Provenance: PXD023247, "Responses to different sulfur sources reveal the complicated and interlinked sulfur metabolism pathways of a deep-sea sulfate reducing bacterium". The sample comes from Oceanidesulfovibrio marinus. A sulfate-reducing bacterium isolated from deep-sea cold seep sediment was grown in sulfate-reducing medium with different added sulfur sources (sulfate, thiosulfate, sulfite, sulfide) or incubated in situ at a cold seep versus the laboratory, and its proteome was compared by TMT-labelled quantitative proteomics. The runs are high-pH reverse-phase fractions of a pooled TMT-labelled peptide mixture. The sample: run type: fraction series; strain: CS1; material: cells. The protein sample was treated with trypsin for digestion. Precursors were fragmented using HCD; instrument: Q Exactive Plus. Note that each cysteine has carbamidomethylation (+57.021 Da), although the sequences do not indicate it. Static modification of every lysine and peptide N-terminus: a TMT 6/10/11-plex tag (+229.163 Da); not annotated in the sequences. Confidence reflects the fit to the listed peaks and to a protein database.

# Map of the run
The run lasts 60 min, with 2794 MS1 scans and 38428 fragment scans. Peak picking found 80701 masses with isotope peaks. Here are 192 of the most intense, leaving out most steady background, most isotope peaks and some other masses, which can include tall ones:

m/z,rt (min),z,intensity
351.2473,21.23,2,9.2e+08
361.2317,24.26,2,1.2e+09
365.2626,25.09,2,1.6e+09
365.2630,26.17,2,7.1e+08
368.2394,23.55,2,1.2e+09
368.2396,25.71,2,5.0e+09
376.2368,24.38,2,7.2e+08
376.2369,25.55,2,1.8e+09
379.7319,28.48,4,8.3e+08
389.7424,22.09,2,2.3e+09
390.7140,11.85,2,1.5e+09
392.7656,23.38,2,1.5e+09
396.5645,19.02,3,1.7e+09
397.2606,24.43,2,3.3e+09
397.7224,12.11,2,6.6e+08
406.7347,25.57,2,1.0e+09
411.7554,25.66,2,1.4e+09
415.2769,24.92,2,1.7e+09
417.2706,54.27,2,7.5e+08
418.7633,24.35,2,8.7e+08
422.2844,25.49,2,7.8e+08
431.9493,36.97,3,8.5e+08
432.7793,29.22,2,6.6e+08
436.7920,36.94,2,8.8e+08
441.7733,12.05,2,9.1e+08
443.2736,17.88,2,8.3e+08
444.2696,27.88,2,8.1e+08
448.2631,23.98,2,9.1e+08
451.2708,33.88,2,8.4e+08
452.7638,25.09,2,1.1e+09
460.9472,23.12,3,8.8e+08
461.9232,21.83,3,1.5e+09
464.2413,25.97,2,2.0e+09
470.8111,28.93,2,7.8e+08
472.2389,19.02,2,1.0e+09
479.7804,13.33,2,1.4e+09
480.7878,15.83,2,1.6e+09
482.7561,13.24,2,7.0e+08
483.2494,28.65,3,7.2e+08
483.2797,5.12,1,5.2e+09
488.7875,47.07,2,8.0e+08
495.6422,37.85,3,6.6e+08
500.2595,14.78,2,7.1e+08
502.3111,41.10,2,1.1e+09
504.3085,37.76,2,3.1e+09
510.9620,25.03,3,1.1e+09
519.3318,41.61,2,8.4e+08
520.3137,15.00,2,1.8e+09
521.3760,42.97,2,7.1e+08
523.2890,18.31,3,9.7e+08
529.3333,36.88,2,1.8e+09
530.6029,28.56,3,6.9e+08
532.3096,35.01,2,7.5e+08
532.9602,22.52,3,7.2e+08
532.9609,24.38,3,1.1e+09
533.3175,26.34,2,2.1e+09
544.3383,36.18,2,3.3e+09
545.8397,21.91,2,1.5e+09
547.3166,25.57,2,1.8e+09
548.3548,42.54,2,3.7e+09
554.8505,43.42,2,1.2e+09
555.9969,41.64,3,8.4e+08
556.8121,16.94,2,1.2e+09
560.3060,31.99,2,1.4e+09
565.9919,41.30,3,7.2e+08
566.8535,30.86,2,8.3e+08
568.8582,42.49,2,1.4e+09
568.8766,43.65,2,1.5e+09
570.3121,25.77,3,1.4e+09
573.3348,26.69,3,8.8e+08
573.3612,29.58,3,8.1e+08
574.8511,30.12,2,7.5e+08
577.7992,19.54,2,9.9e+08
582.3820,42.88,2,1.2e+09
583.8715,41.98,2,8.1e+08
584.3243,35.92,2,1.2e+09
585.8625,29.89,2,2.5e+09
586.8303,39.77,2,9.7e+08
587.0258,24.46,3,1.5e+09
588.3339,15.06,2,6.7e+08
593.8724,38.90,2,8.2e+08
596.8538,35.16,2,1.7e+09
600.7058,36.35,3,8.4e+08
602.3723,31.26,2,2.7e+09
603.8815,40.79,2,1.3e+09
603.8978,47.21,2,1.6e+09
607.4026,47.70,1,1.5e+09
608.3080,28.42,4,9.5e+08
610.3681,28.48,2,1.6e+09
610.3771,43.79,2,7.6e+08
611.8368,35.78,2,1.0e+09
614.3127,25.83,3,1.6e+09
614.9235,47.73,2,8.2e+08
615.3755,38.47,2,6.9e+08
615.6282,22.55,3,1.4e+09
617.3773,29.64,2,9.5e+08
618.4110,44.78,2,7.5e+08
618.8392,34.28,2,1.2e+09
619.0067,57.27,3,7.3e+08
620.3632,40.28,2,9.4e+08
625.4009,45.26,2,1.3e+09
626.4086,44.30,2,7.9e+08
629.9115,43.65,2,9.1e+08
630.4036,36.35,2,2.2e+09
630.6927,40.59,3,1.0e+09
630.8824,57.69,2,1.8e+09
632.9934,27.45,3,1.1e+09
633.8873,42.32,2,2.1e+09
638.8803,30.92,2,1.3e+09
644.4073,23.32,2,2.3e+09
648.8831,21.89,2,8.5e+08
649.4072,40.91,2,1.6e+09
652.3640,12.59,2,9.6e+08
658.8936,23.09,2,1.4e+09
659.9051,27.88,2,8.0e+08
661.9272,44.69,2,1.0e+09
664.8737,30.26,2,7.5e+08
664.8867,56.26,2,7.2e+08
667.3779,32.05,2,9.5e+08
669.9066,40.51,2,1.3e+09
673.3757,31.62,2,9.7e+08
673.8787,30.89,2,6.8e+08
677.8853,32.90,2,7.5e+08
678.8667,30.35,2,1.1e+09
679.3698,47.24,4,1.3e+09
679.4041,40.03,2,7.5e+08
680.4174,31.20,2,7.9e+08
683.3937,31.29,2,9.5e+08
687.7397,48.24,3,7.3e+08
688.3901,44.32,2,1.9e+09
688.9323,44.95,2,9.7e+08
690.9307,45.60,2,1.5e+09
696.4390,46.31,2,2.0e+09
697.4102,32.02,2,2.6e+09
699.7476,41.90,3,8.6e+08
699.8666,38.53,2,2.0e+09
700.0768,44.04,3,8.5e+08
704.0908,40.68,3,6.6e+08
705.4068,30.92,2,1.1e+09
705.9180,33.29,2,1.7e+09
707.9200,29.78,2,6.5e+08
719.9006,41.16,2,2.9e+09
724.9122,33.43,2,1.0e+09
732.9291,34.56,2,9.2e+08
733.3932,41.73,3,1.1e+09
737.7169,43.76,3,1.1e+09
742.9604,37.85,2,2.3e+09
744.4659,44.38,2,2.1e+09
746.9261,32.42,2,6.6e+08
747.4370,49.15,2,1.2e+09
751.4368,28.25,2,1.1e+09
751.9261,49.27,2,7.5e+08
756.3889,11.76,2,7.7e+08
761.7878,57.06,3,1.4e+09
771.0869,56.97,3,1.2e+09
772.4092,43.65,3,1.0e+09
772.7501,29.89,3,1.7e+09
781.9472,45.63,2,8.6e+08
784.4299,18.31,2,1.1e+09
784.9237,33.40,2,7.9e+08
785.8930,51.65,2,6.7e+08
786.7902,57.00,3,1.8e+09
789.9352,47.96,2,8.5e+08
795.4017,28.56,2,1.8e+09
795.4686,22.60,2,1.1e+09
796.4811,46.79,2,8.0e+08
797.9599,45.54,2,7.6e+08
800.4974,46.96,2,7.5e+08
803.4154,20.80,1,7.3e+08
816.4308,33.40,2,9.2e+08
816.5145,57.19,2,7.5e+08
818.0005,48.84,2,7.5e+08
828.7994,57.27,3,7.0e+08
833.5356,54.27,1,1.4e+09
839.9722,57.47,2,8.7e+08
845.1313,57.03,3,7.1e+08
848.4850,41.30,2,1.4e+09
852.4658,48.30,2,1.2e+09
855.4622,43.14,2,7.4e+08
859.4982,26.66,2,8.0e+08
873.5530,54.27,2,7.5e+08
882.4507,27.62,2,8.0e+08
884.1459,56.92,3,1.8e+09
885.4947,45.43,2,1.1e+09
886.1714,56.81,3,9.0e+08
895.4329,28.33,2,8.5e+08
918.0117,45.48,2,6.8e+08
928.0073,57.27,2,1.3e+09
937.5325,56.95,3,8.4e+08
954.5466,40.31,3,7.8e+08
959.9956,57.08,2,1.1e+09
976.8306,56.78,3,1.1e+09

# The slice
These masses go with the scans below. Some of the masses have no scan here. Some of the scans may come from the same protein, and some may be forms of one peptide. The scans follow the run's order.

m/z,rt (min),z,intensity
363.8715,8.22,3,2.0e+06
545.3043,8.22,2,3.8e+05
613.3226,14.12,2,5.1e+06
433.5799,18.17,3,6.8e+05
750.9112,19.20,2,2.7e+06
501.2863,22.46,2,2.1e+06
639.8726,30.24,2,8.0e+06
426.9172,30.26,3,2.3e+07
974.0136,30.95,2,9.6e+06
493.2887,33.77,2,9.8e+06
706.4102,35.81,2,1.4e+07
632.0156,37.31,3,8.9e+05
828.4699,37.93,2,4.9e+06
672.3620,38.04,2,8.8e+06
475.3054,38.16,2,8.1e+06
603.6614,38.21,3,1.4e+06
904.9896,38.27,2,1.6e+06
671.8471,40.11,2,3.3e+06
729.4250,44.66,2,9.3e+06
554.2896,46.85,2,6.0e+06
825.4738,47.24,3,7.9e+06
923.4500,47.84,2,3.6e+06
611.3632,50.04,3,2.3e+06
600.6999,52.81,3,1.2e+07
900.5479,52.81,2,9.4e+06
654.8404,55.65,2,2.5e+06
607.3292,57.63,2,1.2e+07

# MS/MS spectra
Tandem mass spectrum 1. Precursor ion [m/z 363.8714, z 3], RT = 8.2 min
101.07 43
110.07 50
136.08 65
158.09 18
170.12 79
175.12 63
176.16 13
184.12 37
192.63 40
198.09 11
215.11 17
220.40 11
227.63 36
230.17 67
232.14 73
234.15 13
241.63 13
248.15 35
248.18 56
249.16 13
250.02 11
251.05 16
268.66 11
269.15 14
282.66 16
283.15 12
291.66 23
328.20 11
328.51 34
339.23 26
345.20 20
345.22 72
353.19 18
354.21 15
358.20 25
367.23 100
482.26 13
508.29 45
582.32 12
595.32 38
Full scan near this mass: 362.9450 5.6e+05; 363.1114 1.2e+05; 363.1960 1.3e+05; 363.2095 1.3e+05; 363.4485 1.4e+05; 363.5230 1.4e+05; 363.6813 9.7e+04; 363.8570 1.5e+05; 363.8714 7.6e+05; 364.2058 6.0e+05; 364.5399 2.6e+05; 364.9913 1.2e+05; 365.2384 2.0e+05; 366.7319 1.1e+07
Peptide: HQSYIGR (very high)
From: 3-dehydroquinate dehydratase (aroQ, A0A6P1ZI46)
Assigned peaks: y1 at 175.12 | y2 at 232.14 | y3 at 345.22 | y4 at 508.29 | y5 at 595.32 | b1 at 367.23 | b1^2 at 184.12 | b2^2 at 248.15 | b3 at 582.32 | b3^2 at 291.66 | y1-17 at 158.09 | y2-17 at 215.11 | y3-17 at 328.20 | y6-18^2 at 353.19 | b3-18^2 at 282.66 | b3-17^2 at 283.15 | a1 at 339.23 | precursor-17^3 at 358.20 | imm Q at 101.07 | imm H at 110.07 | imm Y at 136.08 | whole tag at 230.17

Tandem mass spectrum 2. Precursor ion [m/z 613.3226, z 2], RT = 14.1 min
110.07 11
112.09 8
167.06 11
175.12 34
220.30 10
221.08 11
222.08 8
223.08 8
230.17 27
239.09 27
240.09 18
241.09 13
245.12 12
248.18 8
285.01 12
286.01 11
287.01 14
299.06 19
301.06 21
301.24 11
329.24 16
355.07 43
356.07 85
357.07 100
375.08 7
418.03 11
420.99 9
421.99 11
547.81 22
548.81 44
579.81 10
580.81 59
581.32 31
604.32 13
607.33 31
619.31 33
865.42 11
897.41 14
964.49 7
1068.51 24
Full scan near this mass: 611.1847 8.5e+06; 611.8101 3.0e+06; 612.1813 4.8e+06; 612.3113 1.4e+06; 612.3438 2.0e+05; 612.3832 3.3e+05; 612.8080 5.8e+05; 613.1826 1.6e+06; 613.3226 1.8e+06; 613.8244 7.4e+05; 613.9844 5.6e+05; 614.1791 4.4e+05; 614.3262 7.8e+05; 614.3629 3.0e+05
Peptide: VYDSNGVSR (very high)
From: Flagellar hook protein FlgE (E8L03_18075, A0ABX6NLX4)
Assigned peaks: y1 at 175.12 | y6 at 619.31 | y8 at 897.41 | b1 at 329.24 | b3 at 607.33 | b6 at 865.42 | b7 at 964.49 | y2-17 at 245.12 | a1 at 301.24 | precursor-18^2 at 604.32 | imm R-17 at 112.09 | whole tag at 230.17

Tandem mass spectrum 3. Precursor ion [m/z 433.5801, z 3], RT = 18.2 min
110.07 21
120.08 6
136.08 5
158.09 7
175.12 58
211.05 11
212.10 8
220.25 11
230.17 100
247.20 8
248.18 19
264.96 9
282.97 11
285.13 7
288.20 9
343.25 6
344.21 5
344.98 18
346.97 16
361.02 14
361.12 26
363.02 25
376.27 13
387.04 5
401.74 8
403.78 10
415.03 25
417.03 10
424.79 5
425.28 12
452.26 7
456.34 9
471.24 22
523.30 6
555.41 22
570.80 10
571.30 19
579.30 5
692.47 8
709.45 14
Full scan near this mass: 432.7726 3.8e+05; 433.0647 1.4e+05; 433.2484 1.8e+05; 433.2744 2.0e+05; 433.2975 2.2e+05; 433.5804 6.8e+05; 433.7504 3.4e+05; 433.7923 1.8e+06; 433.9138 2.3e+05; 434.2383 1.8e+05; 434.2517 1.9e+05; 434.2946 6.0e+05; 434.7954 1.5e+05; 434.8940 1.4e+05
Peptide: no peptide assigned

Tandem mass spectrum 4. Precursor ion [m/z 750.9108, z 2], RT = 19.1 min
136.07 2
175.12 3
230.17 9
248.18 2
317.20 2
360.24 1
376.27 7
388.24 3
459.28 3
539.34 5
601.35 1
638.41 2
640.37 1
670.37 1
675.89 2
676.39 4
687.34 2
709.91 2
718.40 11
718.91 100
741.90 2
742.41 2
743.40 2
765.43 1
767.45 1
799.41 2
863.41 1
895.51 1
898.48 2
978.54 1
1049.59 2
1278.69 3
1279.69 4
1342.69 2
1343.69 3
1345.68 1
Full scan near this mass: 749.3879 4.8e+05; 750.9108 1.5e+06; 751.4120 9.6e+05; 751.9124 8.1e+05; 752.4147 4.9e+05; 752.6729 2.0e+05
Peptide: SAAM(+15.99)QEVYK (very high)
From: DNA-binding transcriptional regulator NtrC (E8L03_12085, A0ABX6NGC6)
Assigned peaks: y1 at 376.27 | y2 at 539.34 | y3 at 638.41 | y4 at 767.45 | y5 at 895.51 | b1 at 317.20 | b2 at 388.24 | b3 at 459.28 | b6 at 863.41 | y6-64 at 978.54 | y7-64 at 1049.59 | b5-64 at 670.37 | b6-64 at 799.41 | b7-64 at 898.48 | a2 at 360.24 | precursor-64^2 at 718.91 | precursor-18^2 at 741.90 | imm Y at 136.07 | whole tag at 230.17 | precursor-18^2+i at 742.41

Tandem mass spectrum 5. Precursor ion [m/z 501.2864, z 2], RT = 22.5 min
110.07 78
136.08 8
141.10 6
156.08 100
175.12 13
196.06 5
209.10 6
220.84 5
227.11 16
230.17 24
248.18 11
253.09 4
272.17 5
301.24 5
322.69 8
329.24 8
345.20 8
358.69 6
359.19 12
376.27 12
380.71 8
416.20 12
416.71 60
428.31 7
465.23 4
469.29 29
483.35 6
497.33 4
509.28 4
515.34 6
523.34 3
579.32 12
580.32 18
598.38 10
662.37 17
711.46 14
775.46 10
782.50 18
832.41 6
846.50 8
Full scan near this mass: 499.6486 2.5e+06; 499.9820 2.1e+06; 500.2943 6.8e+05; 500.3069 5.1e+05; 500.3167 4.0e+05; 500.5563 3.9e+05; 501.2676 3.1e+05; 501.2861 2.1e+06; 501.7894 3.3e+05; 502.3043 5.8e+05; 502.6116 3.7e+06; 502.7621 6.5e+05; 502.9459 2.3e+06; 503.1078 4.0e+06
Peptide: VVSM(+15.99)LAH (very high)
From: Glutamate decarboxylase (E8L03_10135, A0ABX6NG61)
Assigned peaks: y1 at 156.08 | y2 at 227.11 | b1 at 329.24 | b2 at 428.31 | b3 at 515.34 | b4 at 662.37 | b5 at 775.46 | b6 at 846.50 | y2-18 at 209.10 | b3-18 at 497.33 | b4-64 at 598.38 | b5-64 at 711.46 | b6-64 at 782.50 | a1 at 301.24 | precursor-64^2 at 469.29 | imm H at 110.07 | whole tag at 230.17

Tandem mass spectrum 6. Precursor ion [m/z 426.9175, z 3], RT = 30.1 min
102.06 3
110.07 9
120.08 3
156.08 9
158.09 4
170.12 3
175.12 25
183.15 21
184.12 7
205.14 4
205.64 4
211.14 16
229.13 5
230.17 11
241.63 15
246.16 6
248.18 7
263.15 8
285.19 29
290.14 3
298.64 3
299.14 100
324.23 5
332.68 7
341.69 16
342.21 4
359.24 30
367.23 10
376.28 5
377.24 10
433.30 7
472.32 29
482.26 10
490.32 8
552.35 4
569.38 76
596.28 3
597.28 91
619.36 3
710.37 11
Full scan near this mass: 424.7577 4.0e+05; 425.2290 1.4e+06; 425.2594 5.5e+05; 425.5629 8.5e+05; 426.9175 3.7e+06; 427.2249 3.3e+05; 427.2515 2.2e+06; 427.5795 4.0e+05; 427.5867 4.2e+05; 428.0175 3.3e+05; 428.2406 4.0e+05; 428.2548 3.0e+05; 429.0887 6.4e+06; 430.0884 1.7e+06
Peptide: HDDIPLLAR (very high)
From: DNA-binding transcriptional regulator NtrC (E8L03_12085, A0ABX6NGC6)
Assigned peaks: y1 at 175.12 | y2 at 246.16 | y3 at 359.24 | y4 at 472.32 | y5 at 569.38 | y5^2 at 285.19 | b1 at 367.23 | b1^2 at 184.12 | b2 at 482.26 | b2^2 at 241.63 | b3 at 597.28 | b3^2 at 299.14 | b4 at 710.37 | y1-17 at 158.09 | y2-17 at 229.13 | y3-17 at 342.21 | y5-17 at 552.35 | b3-18^2 at 290.14 | int(IP-28) at 183.15 | int(IP) at 211.14 | int(IPL) at 324.23 | imm H at 110.07 | whole tag at 230.17

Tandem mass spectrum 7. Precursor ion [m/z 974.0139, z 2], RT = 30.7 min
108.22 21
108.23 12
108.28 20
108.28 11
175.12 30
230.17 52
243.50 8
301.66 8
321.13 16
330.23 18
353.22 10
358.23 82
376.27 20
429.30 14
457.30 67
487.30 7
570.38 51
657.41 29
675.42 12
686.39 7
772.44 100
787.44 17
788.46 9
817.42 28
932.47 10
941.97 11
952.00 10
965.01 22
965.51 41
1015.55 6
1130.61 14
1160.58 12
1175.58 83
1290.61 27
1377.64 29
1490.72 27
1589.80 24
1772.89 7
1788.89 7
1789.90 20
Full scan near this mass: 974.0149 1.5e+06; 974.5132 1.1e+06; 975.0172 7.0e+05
Peptide: QVLSN(+0.98)CVETAQQLAR (very high)
From: Glutamate decarboxylase (E8L03_10135, A0ABX6NG61)
Assigned peaks: y1 at 175.12 | y4 at 487.30 | y6 at 686.39 | y7 at 787.44 | y9 at 1015.55 | y10 at 1175.58 | y11 at 1290.61 | y12 at 1377.64 | y13 at 1490.72 | y14 at 1589.80 | b1 at 358.23 | b2 at 457.30 | b3 at 570.38 | b4 at 657.41 | b5 at 772.44 | b6 at 932.47 | b8 at 1160.58 | b14 at 1772.89 | a1 at 330.23 | a2 at 429.30 | precursor-18^2 at 965.01 | whole tag at 230.17 | precursor-18^2+i at 965.51

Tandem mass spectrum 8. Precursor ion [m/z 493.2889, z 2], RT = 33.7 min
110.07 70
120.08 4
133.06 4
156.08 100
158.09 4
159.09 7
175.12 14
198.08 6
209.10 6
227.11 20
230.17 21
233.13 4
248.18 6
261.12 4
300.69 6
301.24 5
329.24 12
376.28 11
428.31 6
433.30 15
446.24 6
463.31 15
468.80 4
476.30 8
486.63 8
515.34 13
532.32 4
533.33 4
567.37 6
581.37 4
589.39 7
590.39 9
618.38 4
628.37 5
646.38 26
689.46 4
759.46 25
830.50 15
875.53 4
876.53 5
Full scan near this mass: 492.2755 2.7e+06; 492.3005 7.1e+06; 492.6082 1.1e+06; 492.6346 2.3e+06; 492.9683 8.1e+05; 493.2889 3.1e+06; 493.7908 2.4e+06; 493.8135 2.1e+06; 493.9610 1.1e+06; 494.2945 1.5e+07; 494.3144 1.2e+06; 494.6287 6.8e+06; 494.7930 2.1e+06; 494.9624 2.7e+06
Against scan 5, the neutral mass is about 16.00 Da lighter. Shared peaks include scan 5's b1, b2, b3, y1 and y2. Moved by the same mass: scan 5's b4 to 646.38, b5 to 759.46, b6 to 830.50.
Peptide: VVSMLAH (very high)
From: Glutamate decarboxylase (E8L03_10135, A0ABX6NG61)
Assigned peaks: y1 at 156.08 | y2 at 227.11 | b1 at 329.24 | b2 at 428.31 | b3 at 515.34 | b4 at 646.38 | b5 at 759.46 | b6 at 830.50 | y2-18 at 209.10 | b4-18 at 628.37 | a1 at 301.24 | a4 at 618.38 | imm H at 110.07 | whole tag at 230.17

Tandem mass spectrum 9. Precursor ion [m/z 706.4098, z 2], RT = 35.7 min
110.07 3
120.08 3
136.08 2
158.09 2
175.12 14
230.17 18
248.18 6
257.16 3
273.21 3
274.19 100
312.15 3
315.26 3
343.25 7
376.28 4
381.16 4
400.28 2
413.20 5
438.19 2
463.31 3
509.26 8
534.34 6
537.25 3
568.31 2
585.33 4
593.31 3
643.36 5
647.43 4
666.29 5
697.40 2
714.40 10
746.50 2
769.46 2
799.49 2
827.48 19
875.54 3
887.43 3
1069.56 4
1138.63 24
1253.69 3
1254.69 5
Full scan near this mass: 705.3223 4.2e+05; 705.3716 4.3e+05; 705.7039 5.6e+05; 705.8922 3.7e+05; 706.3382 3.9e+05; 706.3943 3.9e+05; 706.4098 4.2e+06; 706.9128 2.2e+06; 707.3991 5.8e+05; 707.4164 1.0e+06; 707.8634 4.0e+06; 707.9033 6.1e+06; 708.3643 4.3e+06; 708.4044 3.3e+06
Peptide: LGGGEAIPVDVR (very high)
From: DNA-binding transcriptional regulator NtrC (E8L03_12085, A0ABX6NGC6)
Assigned peaks: y1 at 175.12 | y2 at 274.19 | y5 at 585.33 | y7 at 769.46 | y11 at 1069.56 | b1 at 343.25 | b2 at 400.28 | b5 at 643.36 | b6 at 714.40 | b7 at 827.48 | b10 at 1138.63 | y1-17 at 158.09 | y2-17 at 257.16 | y5-17 at 568.31 | a1 at 315.26 | a7 at 799.49 | precursor-18^2 at 697.40 | int(PVD) at 312.15 | whole tag at 230.17

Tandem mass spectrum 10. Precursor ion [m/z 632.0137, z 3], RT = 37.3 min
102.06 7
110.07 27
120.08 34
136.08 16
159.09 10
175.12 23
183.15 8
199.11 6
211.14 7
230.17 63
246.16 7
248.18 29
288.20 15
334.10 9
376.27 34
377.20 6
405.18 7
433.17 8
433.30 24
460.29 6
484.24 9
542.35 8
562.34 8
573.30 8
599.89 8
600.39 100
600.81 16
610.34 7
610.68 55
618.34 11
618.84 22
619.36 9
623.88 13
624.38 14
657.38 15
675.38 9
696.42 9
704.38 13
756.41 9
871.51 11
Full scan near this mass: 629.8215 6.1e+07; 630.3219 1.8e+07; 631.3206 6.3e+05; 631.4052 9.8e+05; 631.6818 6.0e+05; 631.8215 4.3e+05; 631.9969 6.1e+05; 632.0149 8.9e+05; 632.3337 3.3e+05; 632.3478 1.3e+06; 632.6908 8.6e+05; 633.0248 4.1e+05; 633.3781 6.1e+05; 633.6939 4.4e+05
Peptide: no reliable match

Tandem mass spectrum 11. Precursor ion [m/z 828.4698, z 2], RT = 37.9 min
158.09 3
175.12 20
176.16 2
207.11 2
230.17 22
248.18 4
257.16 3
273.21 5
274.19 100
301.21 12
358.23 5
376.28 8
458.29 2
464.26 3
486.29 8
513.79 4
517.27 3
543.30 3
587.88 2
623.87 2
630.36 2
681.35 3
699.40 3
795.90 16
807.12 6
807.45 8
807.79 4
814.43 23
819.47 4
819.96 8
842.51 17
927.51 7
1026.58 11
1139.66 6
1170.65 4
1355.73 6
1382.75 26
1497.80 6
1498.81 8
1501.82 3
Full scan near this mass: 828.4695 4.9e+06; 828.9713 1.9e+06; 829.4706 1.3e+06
Peptide: AGQGGVDLVIQDVR (very high)
From: DNA-binding transcriptional regulator NtrC (E8L03_12085, A0ABX6NGC6)
Assigned peaks: y1 at 175.12 | y2 at 274.19 | y4 at 517.27 | y5 at 630.36 | y7 at 842.51 | y11 at 1170.65 | y13 at 1355.73 | b1 at 301.21 | b2 at 358.23 | b3 at 486.29 | b4 at 543.30 | b6 at 699.40 | b7 at 814.43 | b8 at 927.51 | b9 at 1026.58 | b10 at 1139.66 | b12 at 1382.75 | y1-17 at 158.09 | y2-17 at 257.16 | a1 at 273.21 | a3 at 458.29 | precursor-18^2 at 819.47 | precursor-17^2 at 819.96 | whole tag at 230.17

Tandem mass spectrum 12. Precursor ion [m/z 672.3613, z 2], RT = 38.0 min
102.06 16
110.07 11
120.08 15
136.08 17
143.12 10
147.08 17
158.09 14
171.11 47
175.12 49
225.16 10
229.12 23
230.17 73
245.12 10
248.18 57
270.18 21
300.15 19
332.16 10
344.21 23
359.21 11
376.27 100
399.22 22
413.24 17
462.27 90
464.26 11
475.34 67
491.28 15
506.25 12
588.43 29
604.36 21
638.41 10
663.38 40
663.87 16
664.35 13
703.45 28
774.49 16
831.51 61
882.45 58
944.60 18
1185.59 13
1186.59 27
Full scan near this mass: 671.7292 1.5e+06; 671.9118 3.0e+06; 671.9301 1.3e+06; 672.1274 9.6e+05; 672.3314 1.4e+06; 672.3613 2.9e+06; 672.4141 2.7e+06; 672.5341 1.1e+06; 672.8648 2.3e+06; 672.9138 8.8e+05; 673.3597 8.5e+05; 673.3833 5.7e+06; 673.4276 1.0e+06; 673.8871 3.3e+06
Peptide: NFIYDISSR (very high)
From: Flagellin (E8L03_09985, A0ABX6NF97)
Assigned peaks: y1 at 175.12 | y4 at 462.27 | b1 at 344.21 | b2 at 491.28 | b3 at 604.36 | b5 at 882.45 | y1-17 at 158.09 | y2-17 at 245.12 | y3-17 at 332.16 | imm F at 120.08 | imm Y at 136.08 | whole tag at 230.17

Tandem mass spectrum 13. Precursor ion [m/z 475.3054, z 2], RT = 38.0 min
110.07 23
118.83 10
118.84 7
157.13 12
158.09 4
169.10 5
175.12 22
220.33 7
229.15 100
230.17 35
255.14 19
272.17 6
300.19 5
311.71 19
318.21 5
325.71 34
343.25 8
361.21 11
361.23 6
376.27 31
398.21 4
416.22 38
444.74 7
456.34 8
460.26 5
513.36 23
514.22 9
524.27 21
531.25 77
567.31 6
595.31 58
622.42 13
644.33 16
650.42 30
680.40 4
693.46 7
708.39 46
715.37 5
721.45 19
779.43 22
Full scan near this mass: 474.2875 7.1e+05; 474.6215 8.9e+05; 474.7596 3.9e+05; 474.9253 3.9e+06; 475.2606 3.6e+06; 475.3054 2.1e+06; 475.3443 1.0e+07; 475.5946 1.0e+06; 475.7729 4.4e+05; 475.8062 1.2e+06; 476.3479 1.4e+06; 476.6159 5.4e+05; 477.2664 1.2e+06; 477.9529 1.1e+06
Peptide: LLGHAPL (high)
From: DUF1847 domain-containing protein (DQK91_04405, A0A6P1ZKR5)
Assigned peaks: y2 at 229.15 | y3 at 300.19 | b1 at 343.25 | b2 at 456.34 | b3 at 513.36 | b4 at 650.42 | b4^2 at 325.71 | b5 at 721.45 | b5^2 at 361.23 | a4 at 622.42 | a5 at 693.46 | imm H at 110.07 | whole tag at 230.17

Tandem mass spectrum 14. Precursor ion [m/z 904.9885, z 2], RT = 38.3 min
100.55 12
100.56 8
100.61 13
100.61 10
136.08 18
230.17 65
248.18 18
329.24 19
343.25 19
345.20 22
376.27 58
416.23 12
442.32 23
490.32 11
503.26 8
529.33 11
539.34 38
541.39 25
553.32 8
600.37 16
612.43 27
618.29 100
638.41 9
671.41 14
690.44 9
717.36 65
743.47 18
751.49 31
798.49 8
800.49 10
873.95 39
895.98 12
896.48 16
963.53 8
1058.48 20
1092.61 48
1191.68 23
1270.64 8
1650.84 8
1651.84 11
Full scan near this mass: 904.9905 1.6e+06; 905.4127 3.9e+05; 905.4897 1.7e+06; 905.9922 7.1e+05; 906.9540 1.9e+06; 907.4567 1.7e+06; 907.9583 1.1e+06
Peptide: DASDVPEDLVYK (very high)
From: Glutamate decarboxylase (E8L03_10135, A0ABX6NG61)
Assigned peaks: y1 at 376.27 | y2 at 539.34 | y3 at 638.41 | y4 at 751.49 | y7 at 1092.61 | y8 at 1191.68 | b1 at 345.20 | b2 at 416.23 | b3 at 503.26 | b4 at 618.29 | b5 at 717.36 | b8 at 1058.48 | b10 at 1270.64 | precursor-18^2 at 895.98 | imm Y at 136.08 | whole tag at 230.17 | precursor-18^2+i at 896.48

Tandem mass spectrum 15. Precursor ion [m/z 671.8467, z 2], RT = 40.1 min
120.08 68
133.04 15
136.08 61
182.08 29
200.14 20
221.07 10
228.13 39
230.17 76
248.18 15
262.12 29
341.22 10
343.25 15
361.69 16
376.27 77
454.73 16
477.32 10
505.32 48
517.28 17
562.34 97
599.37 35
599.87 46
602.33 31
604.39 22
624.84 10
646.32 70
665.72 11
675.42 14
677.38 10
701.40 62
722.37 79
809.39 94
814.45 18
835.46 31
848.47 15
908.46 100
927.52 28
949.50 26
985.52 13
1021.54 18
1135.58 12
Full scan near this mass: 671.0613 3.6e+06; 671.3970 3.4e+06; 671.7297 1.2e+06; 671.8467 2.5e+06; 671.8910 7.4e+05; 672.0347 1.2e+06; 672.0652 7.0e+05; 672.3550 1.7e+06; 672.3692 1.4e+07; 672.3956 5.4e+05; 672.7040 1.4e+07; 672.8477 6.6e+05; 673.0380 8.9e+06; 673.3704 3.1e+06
Peptide: TDGVVFNAGAY (moderate)
From: 3-dehydroquinate dehydratase (aroQ, A0A6P1ZI46), if the peptide is right
Assigned peaks: y1 at 182.08 | b4 at 602.33 | b5 at 701.40 | b6 at 848.47 | imm F at 120.08 | imm Y at 136.08 | whole tag at 230.17

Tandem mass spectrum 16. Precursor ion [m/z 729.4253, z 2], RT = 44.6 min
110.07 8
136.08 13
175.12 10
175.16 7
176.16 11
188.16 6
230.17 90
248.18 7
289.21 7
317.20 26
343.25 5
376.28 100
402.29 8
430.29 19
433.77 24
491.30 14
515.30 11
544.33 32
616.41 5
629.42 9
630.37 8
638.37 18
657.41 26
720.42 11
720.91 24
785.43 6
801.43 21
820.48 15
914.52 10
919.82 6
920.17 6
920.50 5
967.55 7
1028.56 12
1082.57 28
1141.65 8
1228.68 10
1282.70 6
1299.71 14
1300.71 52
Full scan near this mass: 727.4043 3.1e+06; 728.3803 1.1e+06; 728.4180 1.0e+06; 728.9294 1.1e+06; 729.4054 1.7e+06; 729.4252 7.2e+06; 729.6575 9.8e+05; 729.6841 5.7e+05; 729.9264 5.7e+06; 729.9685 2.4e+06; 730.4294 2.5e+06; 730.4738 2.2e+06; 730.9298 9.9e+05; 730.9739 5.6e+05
Peptide: SLNLYFDK (very high)
From: Flagellar hook protein FlgE (E8L03_18075, A0ABX6NLX4)
Assigned peaks: y1 at 376.28 | y2 at 491.30 | y3 at 638.37 | y4 at 801.43 | y5 at 914.52 | y6 at 1028.56 | y7 at 1141.65 | b1 at 317.20 | b2 at 430.29 | b3 at 544.33 | b4 at 657.41 | b5 at 820.48 | b6 at 967.55 | b7 at 1082.57 | a1 at 289.21 | a2 at 402.29 | a4 at 629.42 | precursor-18^2 at 720.42 | precursor-17^2 at 720.91 | imm Y at 136.08 | whole tag at 230.17

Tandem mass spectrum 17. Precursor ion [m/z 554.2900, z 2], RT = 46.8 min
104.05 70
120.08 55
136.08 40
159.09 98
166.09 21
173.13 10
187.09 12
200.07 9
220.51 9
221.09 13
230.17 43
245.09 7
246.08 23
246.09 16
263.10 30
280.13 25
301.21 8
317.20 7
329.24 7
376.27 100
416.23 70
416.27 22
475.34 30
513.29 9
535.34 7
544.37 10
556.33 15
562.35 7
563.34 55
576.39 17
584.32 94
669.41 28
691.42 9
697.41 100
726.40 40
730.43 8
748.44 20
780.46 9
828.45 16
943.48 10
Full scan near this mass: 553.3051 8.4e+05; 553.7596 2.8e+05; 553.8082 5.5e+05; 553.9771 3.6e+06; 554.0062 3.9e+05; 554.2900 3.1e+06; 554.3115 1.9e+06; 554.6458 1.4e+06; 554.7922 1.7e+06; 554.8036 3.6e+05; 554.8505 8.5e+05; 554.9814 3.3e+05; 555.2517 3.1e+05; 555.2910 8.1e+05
Peptide: ADPALMNF (very high)
From: DUF1847 domain-containing protein (DQK91_04405, A0A6P1ZKR5)
Assigned peaks: y1 at 166.09 | y2 at 280.13 | b1 at 301.21 | b2 at 416.23 | b3 at 513.29 | b4 at 584.32 | b5 at 697.41 | b6 at 828.45 | y2-17 at 263.10 | a4 at 556.33 | a5 at 669.41 | int(MN) at 246.09 | imm M at 104.05 | imm F at 120.08 | whole tag at 230.17

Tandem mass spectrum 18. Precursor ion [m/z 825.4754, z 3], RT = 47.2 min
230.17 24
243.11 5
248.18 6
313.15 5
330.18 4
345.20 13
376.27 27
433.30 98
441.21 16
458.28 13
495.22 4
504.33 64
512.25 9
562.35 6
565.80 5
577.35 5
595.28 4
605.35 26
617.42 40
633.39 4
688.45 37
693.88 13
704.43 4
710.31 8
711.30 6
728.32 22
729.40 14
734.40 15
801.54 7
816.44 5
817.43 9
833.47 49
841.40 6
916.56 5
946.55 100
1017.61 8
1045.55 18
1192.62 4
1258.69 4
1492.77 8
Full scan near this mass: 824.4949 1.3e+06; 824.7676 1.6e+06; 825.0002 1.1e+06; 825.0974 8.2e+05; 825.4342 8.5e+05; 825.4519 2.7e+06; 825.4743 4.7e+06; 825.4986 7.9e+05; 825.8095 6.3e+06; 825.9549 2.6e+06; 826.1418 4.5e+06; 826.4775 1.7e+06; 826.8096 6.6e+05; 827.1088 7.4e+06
Peptide: FTQGAVLPTNQATDIAIAGK (very high)
From: Flagellar hook protein FlgE (E8L03_18075, A0ABX6NLX4)
Assigned peaks: y1 at 376.27 | y2 at 433.30 | y3 at 504.33 | y4 at 617.42 | y5 at 688.45 | y6 at 801.54 | y7 at 916.56 | y8 at 1017.61 | b5 at 734.40 | b6 at 833.47 | b7 at 946.55 | b10 at 1258.69 | b6-17 at 816.44 | int(NQ) at 243.11 | int(PTN) at 313.15 | int(PTNQ) at 441.21 | int(PTNQA) at 512.25 | whole tag at 230.17
Further peaks fit a co-eluting peptide: DLFPDEAAWK/2 at m/z 825.45, with b2 at 458.28 | y2 at 562.35 | b3 at 605.35 | y3 at 633.39 | y4 at 704.43 | b5 at 817.43 | y7 at 1045.55 | y8 at 1192.62

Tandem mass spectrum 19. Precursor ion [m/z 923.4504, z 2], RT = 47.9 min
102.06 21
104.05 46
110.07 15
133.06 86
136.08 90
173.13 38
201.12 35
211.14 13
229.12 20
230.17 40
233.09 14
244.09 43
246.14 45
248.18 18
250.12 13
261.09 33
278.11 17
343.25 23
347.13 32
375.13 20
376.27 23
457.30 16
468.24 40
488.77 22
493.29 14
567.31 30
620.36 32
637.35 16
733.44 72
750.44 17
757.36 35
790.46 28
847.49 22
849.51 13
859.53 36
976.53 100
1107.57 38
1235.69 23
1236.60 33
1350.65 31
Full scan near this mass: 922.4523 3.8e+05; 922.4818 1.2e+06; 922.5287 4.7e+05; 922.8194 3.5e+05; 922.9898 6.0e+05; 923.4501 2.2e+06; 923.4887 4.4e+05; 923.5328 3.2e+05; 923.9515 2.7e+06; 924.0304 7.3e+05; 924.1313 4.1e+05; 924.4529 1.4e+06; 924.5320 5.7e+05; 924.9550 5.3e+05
Peptide: INYLGGEMENYSLN (very high)
From: Glutamate decarboxylase (E8L03_10135, A0ABX6NG61)
Assigned peaks: y1 at 133.06 | y2 at 246.14 | b1 at 343.25 | b2 at 457.30 | b3 at 620.36 | b4 at 733.44 | b5 at 790.46 | b6 at 847.49 | b7 at 976.53 | b8 at 1107.57 | b10 at 1350.65 | y2-17 at 229.12 | int(SL-28) at 173.13 | int(SL) at 201.12 | int(EN) at 244.09 | int(NY-28) at 250.12 | int(EM) at 261.09 | int(NY) at 278.11 | int(MEN) at 375.13 | imm E at 102.06 | imm M at 104.05 | imm Y at 136.08 | whole tag at 230.17

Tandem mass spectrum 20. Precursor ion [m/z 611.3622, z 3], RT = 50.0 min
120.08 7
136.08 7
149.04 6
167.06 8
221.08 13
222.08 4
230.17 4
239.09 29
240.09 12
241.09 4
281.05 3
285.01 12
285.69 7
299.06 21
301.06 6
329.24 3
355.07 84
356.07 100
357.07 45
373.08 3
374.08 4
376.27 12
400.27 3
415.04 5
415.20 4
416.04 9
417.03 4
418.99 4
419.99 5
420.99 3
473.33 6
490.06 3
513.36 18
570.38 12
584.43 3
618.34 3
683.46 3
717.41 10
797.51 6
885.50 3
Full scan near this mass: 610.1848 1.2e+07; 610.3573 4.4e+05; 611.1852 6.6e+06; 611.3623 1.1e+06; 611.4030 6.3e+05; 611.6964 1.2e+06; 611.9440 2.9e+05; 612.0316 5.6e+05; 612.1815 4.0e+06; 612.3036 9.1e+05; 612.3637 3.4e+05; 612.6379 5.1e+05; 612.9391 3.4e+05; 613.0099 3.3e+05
Peptide: GW(+31.99)IVPAYTLPPK (low)
From: Glutamate decarboxylase (E8L03_10135, A0ABX6NG61), if the peptide is right
Assigned peaks: y1 at 376.27 | y2 at 473.33 | y3 at 570.38 | y3^2 at 285.69 | y4 at 683.46 | b3 at 618.34 | b4 at 717.41 | b6 at 885.50 | imm Y at 136.08 | whole tag at 230.17

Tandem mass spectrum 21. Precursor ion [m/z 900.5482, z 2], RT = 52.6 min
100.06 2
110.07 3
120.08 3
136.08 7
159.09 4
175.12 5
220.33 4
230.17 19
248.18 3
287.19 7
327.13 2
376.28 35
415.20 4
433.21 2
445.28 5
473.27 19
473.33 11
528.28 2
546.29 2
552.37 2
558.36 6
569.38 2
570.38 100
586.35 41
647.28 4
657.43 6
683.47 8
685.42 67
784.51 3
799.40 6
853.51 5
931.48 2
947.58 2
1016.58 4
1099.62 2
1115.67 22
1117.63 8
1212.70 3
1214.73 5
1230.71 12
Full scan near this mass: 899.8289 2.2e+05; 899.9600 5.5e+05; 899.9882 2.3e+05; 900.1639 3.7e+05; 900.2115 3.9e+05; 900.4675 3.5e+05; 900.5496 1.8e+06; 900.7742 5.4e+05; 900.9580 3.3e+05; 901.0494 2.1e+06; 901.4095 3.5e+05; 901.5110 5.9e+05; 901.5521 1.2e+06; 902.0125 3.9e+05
Peptide: GWIVPAYTLPPK (very high)
From: Glutamate decarboxylase (E8L03_10135, A0ABX6NG61)
Assigned peaks: y1 at 376.28 | y2 at 473.33 | y3 at 570.38 | y4 at 683.47 | y5 at 784.51 | y6 at 947.58 | y8 at 1115.67 | y9 at 1214.73 | b1 at 287.19 | b2 at 473.27 | b3 at 586.35 | b4 at 685.42 | b6 at 853.51 | b7 at 1016.58 | b8 at 1117.63 | b9 at 1230.71 | y3-18 at 552.37 | b8-18 at 1099.62 | b9-18 at 1212.70 | a2 at 445.28 | a3 at 558.36 | a4 at 657.43 | int(PAYT) at 433.21 | int(PAYTL) at 546.29 | imm Y at 136.08 | imm W at 159.09 | whole tag at 230.17

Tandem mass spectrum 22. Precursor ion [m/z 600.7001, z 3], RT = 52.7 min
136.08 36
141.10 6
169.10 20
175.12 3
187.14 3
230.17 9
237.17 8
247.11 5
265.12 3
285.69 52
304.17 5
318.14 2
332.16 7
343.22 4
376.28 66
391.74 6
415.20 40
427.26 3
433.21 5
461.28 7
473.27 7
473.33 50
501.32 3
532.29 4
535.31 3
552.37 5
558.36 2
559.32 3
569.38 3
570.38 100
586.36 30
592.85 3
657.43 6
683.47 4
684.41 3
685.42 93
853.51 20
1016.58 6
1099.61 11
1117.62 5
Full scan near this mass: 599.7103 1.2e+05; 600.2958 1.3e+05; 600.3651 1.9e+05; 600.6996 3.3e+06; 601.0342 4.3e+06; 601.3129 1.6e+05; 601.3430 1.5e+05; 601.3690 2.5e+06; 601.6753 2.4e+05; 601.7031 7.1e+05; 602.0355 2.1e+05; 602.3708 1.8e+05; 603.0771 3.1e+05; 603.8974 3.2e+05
Same neutral mass as scan 21, in a different charge state and at about the same time. Recurring here: that scan's b4, b6, b7, b8, y1, y2, y3 and y4.
Peptide: GWIVPAYTLPPK (very high)
From: Glutamate decarboxylase (E8L03_10135, A0ABX6NG61)
Assigned peaks: y1 at 376.28 | y2 at 473.33 | y2^2 at 237.17 | y3 at 570.38 | y3^2 at 285.69 | y4 at 683.47 | b2 at 473.27 | b3 at 586.36 | b4 at 685.42 | b6 at 853.51 | b7 at 1016.58 | b8 at 1117.62 | y3-18 at 552.37 | b8-18 at 1099.61 | a3 at 558.36 | a4 at 657.43 | int(PA-28) at 141.10 | int(PA) at 169.10 | int(YT-18) at 247.11 | int(YT) at 265.12 | int(PAY) at 332.16 | int(PAYT) at 433.21 | imm Y at 136.08 | whole tag at 230.17

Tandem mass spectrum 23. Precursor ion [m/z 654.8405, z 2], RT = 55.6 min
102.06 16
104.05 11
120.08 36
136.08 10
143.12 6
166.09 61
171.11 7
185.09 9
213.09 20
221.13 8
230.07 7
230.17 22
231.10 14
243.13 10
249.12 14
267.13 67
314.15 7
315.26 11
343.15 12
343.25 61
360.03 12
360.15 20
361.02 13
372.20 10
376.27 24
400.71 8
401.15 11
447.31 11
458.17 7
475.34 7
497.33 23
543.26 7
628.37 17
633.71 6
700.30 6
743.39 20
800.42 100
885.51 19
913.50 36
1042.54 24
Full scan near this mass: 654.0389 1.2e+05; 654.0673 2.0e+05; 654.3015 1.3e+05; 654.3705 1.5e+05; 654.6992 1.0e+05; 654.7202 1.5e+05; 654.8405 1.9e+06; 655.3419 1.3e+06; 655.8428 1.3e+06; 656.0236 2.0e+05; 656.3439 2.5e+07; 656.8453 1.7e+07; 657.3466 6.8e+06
Peptide: LPGMDGLETF (very high)
From: DNA-binding transcriptional regulator NtrC (E8L03_12085, A0ABX6NGC6)
Assigned peaks: y1 at 166.09 | y2 at 267.13 | b1 at 343.25 | b3 at 497.33 | b4 at 628.37 | b5 at 743.39 | b6 at 800.42 | b7 at 913.50 | b8 at 1042.54 | y2-18 at 249.12 | a1 at 315.26 | a7 at 885.51 | int(GL-28) at 143.12 | int(GL) at 171.11 | int(ET-18) at 213.09 | int(ET) at 231.10 | int(LE) at 243.13 | int(PGMD) at 401.15 | int(PGMDG) at 458.17 | imm E at 102.06 | imm M at 104.05 | imm F at 120.08 | whole tag at 230.17

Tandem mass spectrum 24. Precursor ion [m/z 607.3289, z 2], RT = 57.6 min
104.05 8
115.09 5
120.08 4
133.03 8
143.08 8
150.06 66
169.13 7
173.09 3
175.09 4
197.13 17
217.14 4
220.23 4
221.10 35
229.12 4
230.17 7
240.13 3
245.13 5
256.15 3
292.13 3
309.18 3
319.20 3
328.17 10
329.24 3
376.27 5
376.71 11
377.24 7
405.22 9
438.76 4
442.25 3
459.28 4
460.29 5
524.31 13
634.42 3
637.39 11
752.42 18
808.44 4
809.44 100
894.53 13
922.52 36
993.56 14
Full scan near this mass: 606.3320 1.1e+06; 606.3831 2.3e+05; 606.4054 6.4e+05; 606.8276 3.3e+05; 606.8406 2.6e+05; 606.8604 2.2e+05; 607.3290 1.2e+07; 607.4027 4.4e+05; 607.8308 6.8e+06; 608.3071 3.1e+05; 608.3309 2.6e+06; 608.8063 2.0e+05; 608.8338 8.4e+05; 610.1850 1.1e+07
Peptide: FFLDGLAAM (very high)
From: Methyltransferase domain-containing protein (DQK91_18680, A0A6P1ZCB1)
Assigned peaks: y1 at 150.06 | y2 at 221.10 | y3 at 292.13 | b1 at 377.24 | b2 at 524.31 | b3 at 637.39 | b4 at 752.42 | b5 at 809.44 | b6 at 922.52 | b7 at 993.56 | a6 at 894.53 | int(AA-28) at 115.09 | int(AA) at 143.08 | int(LD) at 229.12 | imm M at 104.05 | imm F at 120.08 | whole tag at 230.17

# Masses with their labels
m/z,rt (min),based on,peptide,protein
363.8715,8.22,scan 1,HQSYIGR,aroQ
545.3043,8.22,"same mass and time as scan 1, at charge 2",HQSYIGR,aroQ
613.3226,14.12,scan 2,VYDSNGVSR,Flagellar hook protein FlgE (A0ABX6NLX4)
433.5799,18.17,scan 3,unassigned,-
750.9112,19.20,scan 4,SAAM(+15.99)QEVYK,DNA-binding transcriptional regulator NtrC (A0ABX6NGC6)
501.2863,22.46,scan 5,VVSM(+15.99)LAH,Glutamate decarboxylase (A0ABX6NG61)
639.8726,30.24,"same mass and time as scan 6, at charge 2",HDDIPLLAR,DNA-binding transcriptional regulator NtrC (A0ABX6NGC6)
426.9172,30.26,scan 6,HDDIPLLAR,DNA-binding transcriptional regulator NtrC (A0ABX6NGC6)
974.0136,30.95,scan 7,QVLSN(+0.98)CVETAQQLAR,Glutamate decarboxylase (A0ABX6NG61)
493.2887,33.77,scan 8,VVSMLAH,Glutamate decarboxylase (A0ABX6NG61)
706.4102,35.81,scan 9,LGGGEAIPVDVR,DNA-binding transcriptional regulator NtrC (A0ABX6NGC6)
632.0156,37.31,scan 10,unassigned,-
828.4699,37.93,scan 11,AGQGGVDLVIQDVR,DNA-binding transcriptional regulator NtrC (A0ABX6NGC6)
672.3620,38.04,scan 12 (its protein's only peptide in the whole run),NFIYDISSR,Flagellin (A0ABX6NF97) (rests on one peptide)
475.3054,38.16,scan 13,LLGHAPL,DUF1847 domain-containing protein (A0A6P1ZKR5)
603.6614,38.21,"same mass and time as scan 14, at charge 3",DASDVPEDLVYK,Glutamate decarboxylase (A0ABX6NG61)
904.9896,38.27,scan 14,DASDVPEDLVYK,Glutamate decarboxylase (A0ABX6NG61)
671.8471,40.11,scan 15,TDGVVFNAGAY (uncertain),"aroQ, if the peptide is right"
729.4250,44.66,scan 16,SLNLYFDK,Flagellar hook protein FlgE (A0ABX6NLX4)
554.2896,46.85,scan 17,ADPALMNF,DUF1847 domain-containing protein (A0A6P1ZKR5)
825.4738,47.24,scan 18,FTQGAVLPTNQATDIAIAGK,Flagellar hook protein FlgE (A0ABX6NLX4)
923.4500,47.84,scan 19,INYLGGEMENYSLN,Glutamate decarboxylase (A0ABX6NG61)
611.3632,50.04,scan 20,GW(+31.99)IVPAYTLPPK (only a guess),"Glutamate decarboxylase (A0ABX6NG61), if the peptide is right"
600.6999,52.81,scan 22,GWIVPAYTLPPK,Glutamate decarboxylase (A0ABX6NG61)
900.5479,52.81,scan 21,GWIVPAYTLPPK,Glutamate decarboxylase (A0ABX6NG61)
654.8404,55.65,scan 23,LPGMDGLETF,DNA-binding transcriptional regulator NtrC (A0ABX6NGC6)
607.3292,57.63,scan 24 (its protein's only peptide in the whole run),FFLDGLAAM,Methyltransferase domain-containing protein (A0A6P1ZCB1) (rests on one peptide)

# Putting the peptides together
- Scans 2, 16 and 18: 3 peptides of Flagellar hook protein FlgE (E8L03_18075, A0ABX6NLX4). These scans cover residues 75-94 and 217-233 of its 505 residues.
- Scans 4, 6, 9, 11 and 23: 5 peptides of DNA-binding transcriptional regulator NtrC (E8L03_12085, A0ABX6NGC6). These scans cover residues 41-64, 145-153, 265-276 and 316-324 of its 477 residues.
- Scans 5, 7, 8, 14, 19, 21 and 22: 5 peptides of Glutamate decarboxylase (E8L03_10135, A0ABX6NG61). These scans cover residues 150-156, 340-365, 390-404 and 447-458 of its 511 residues. Scan 20 may belong here too.
- Scans 13 and 17: 2 peptides of DUF1847 domain-containing protein (DQK91_04405, A0A6P1ZKR5). These scans cover residues 49-56 and 206-212 of its 230 residues.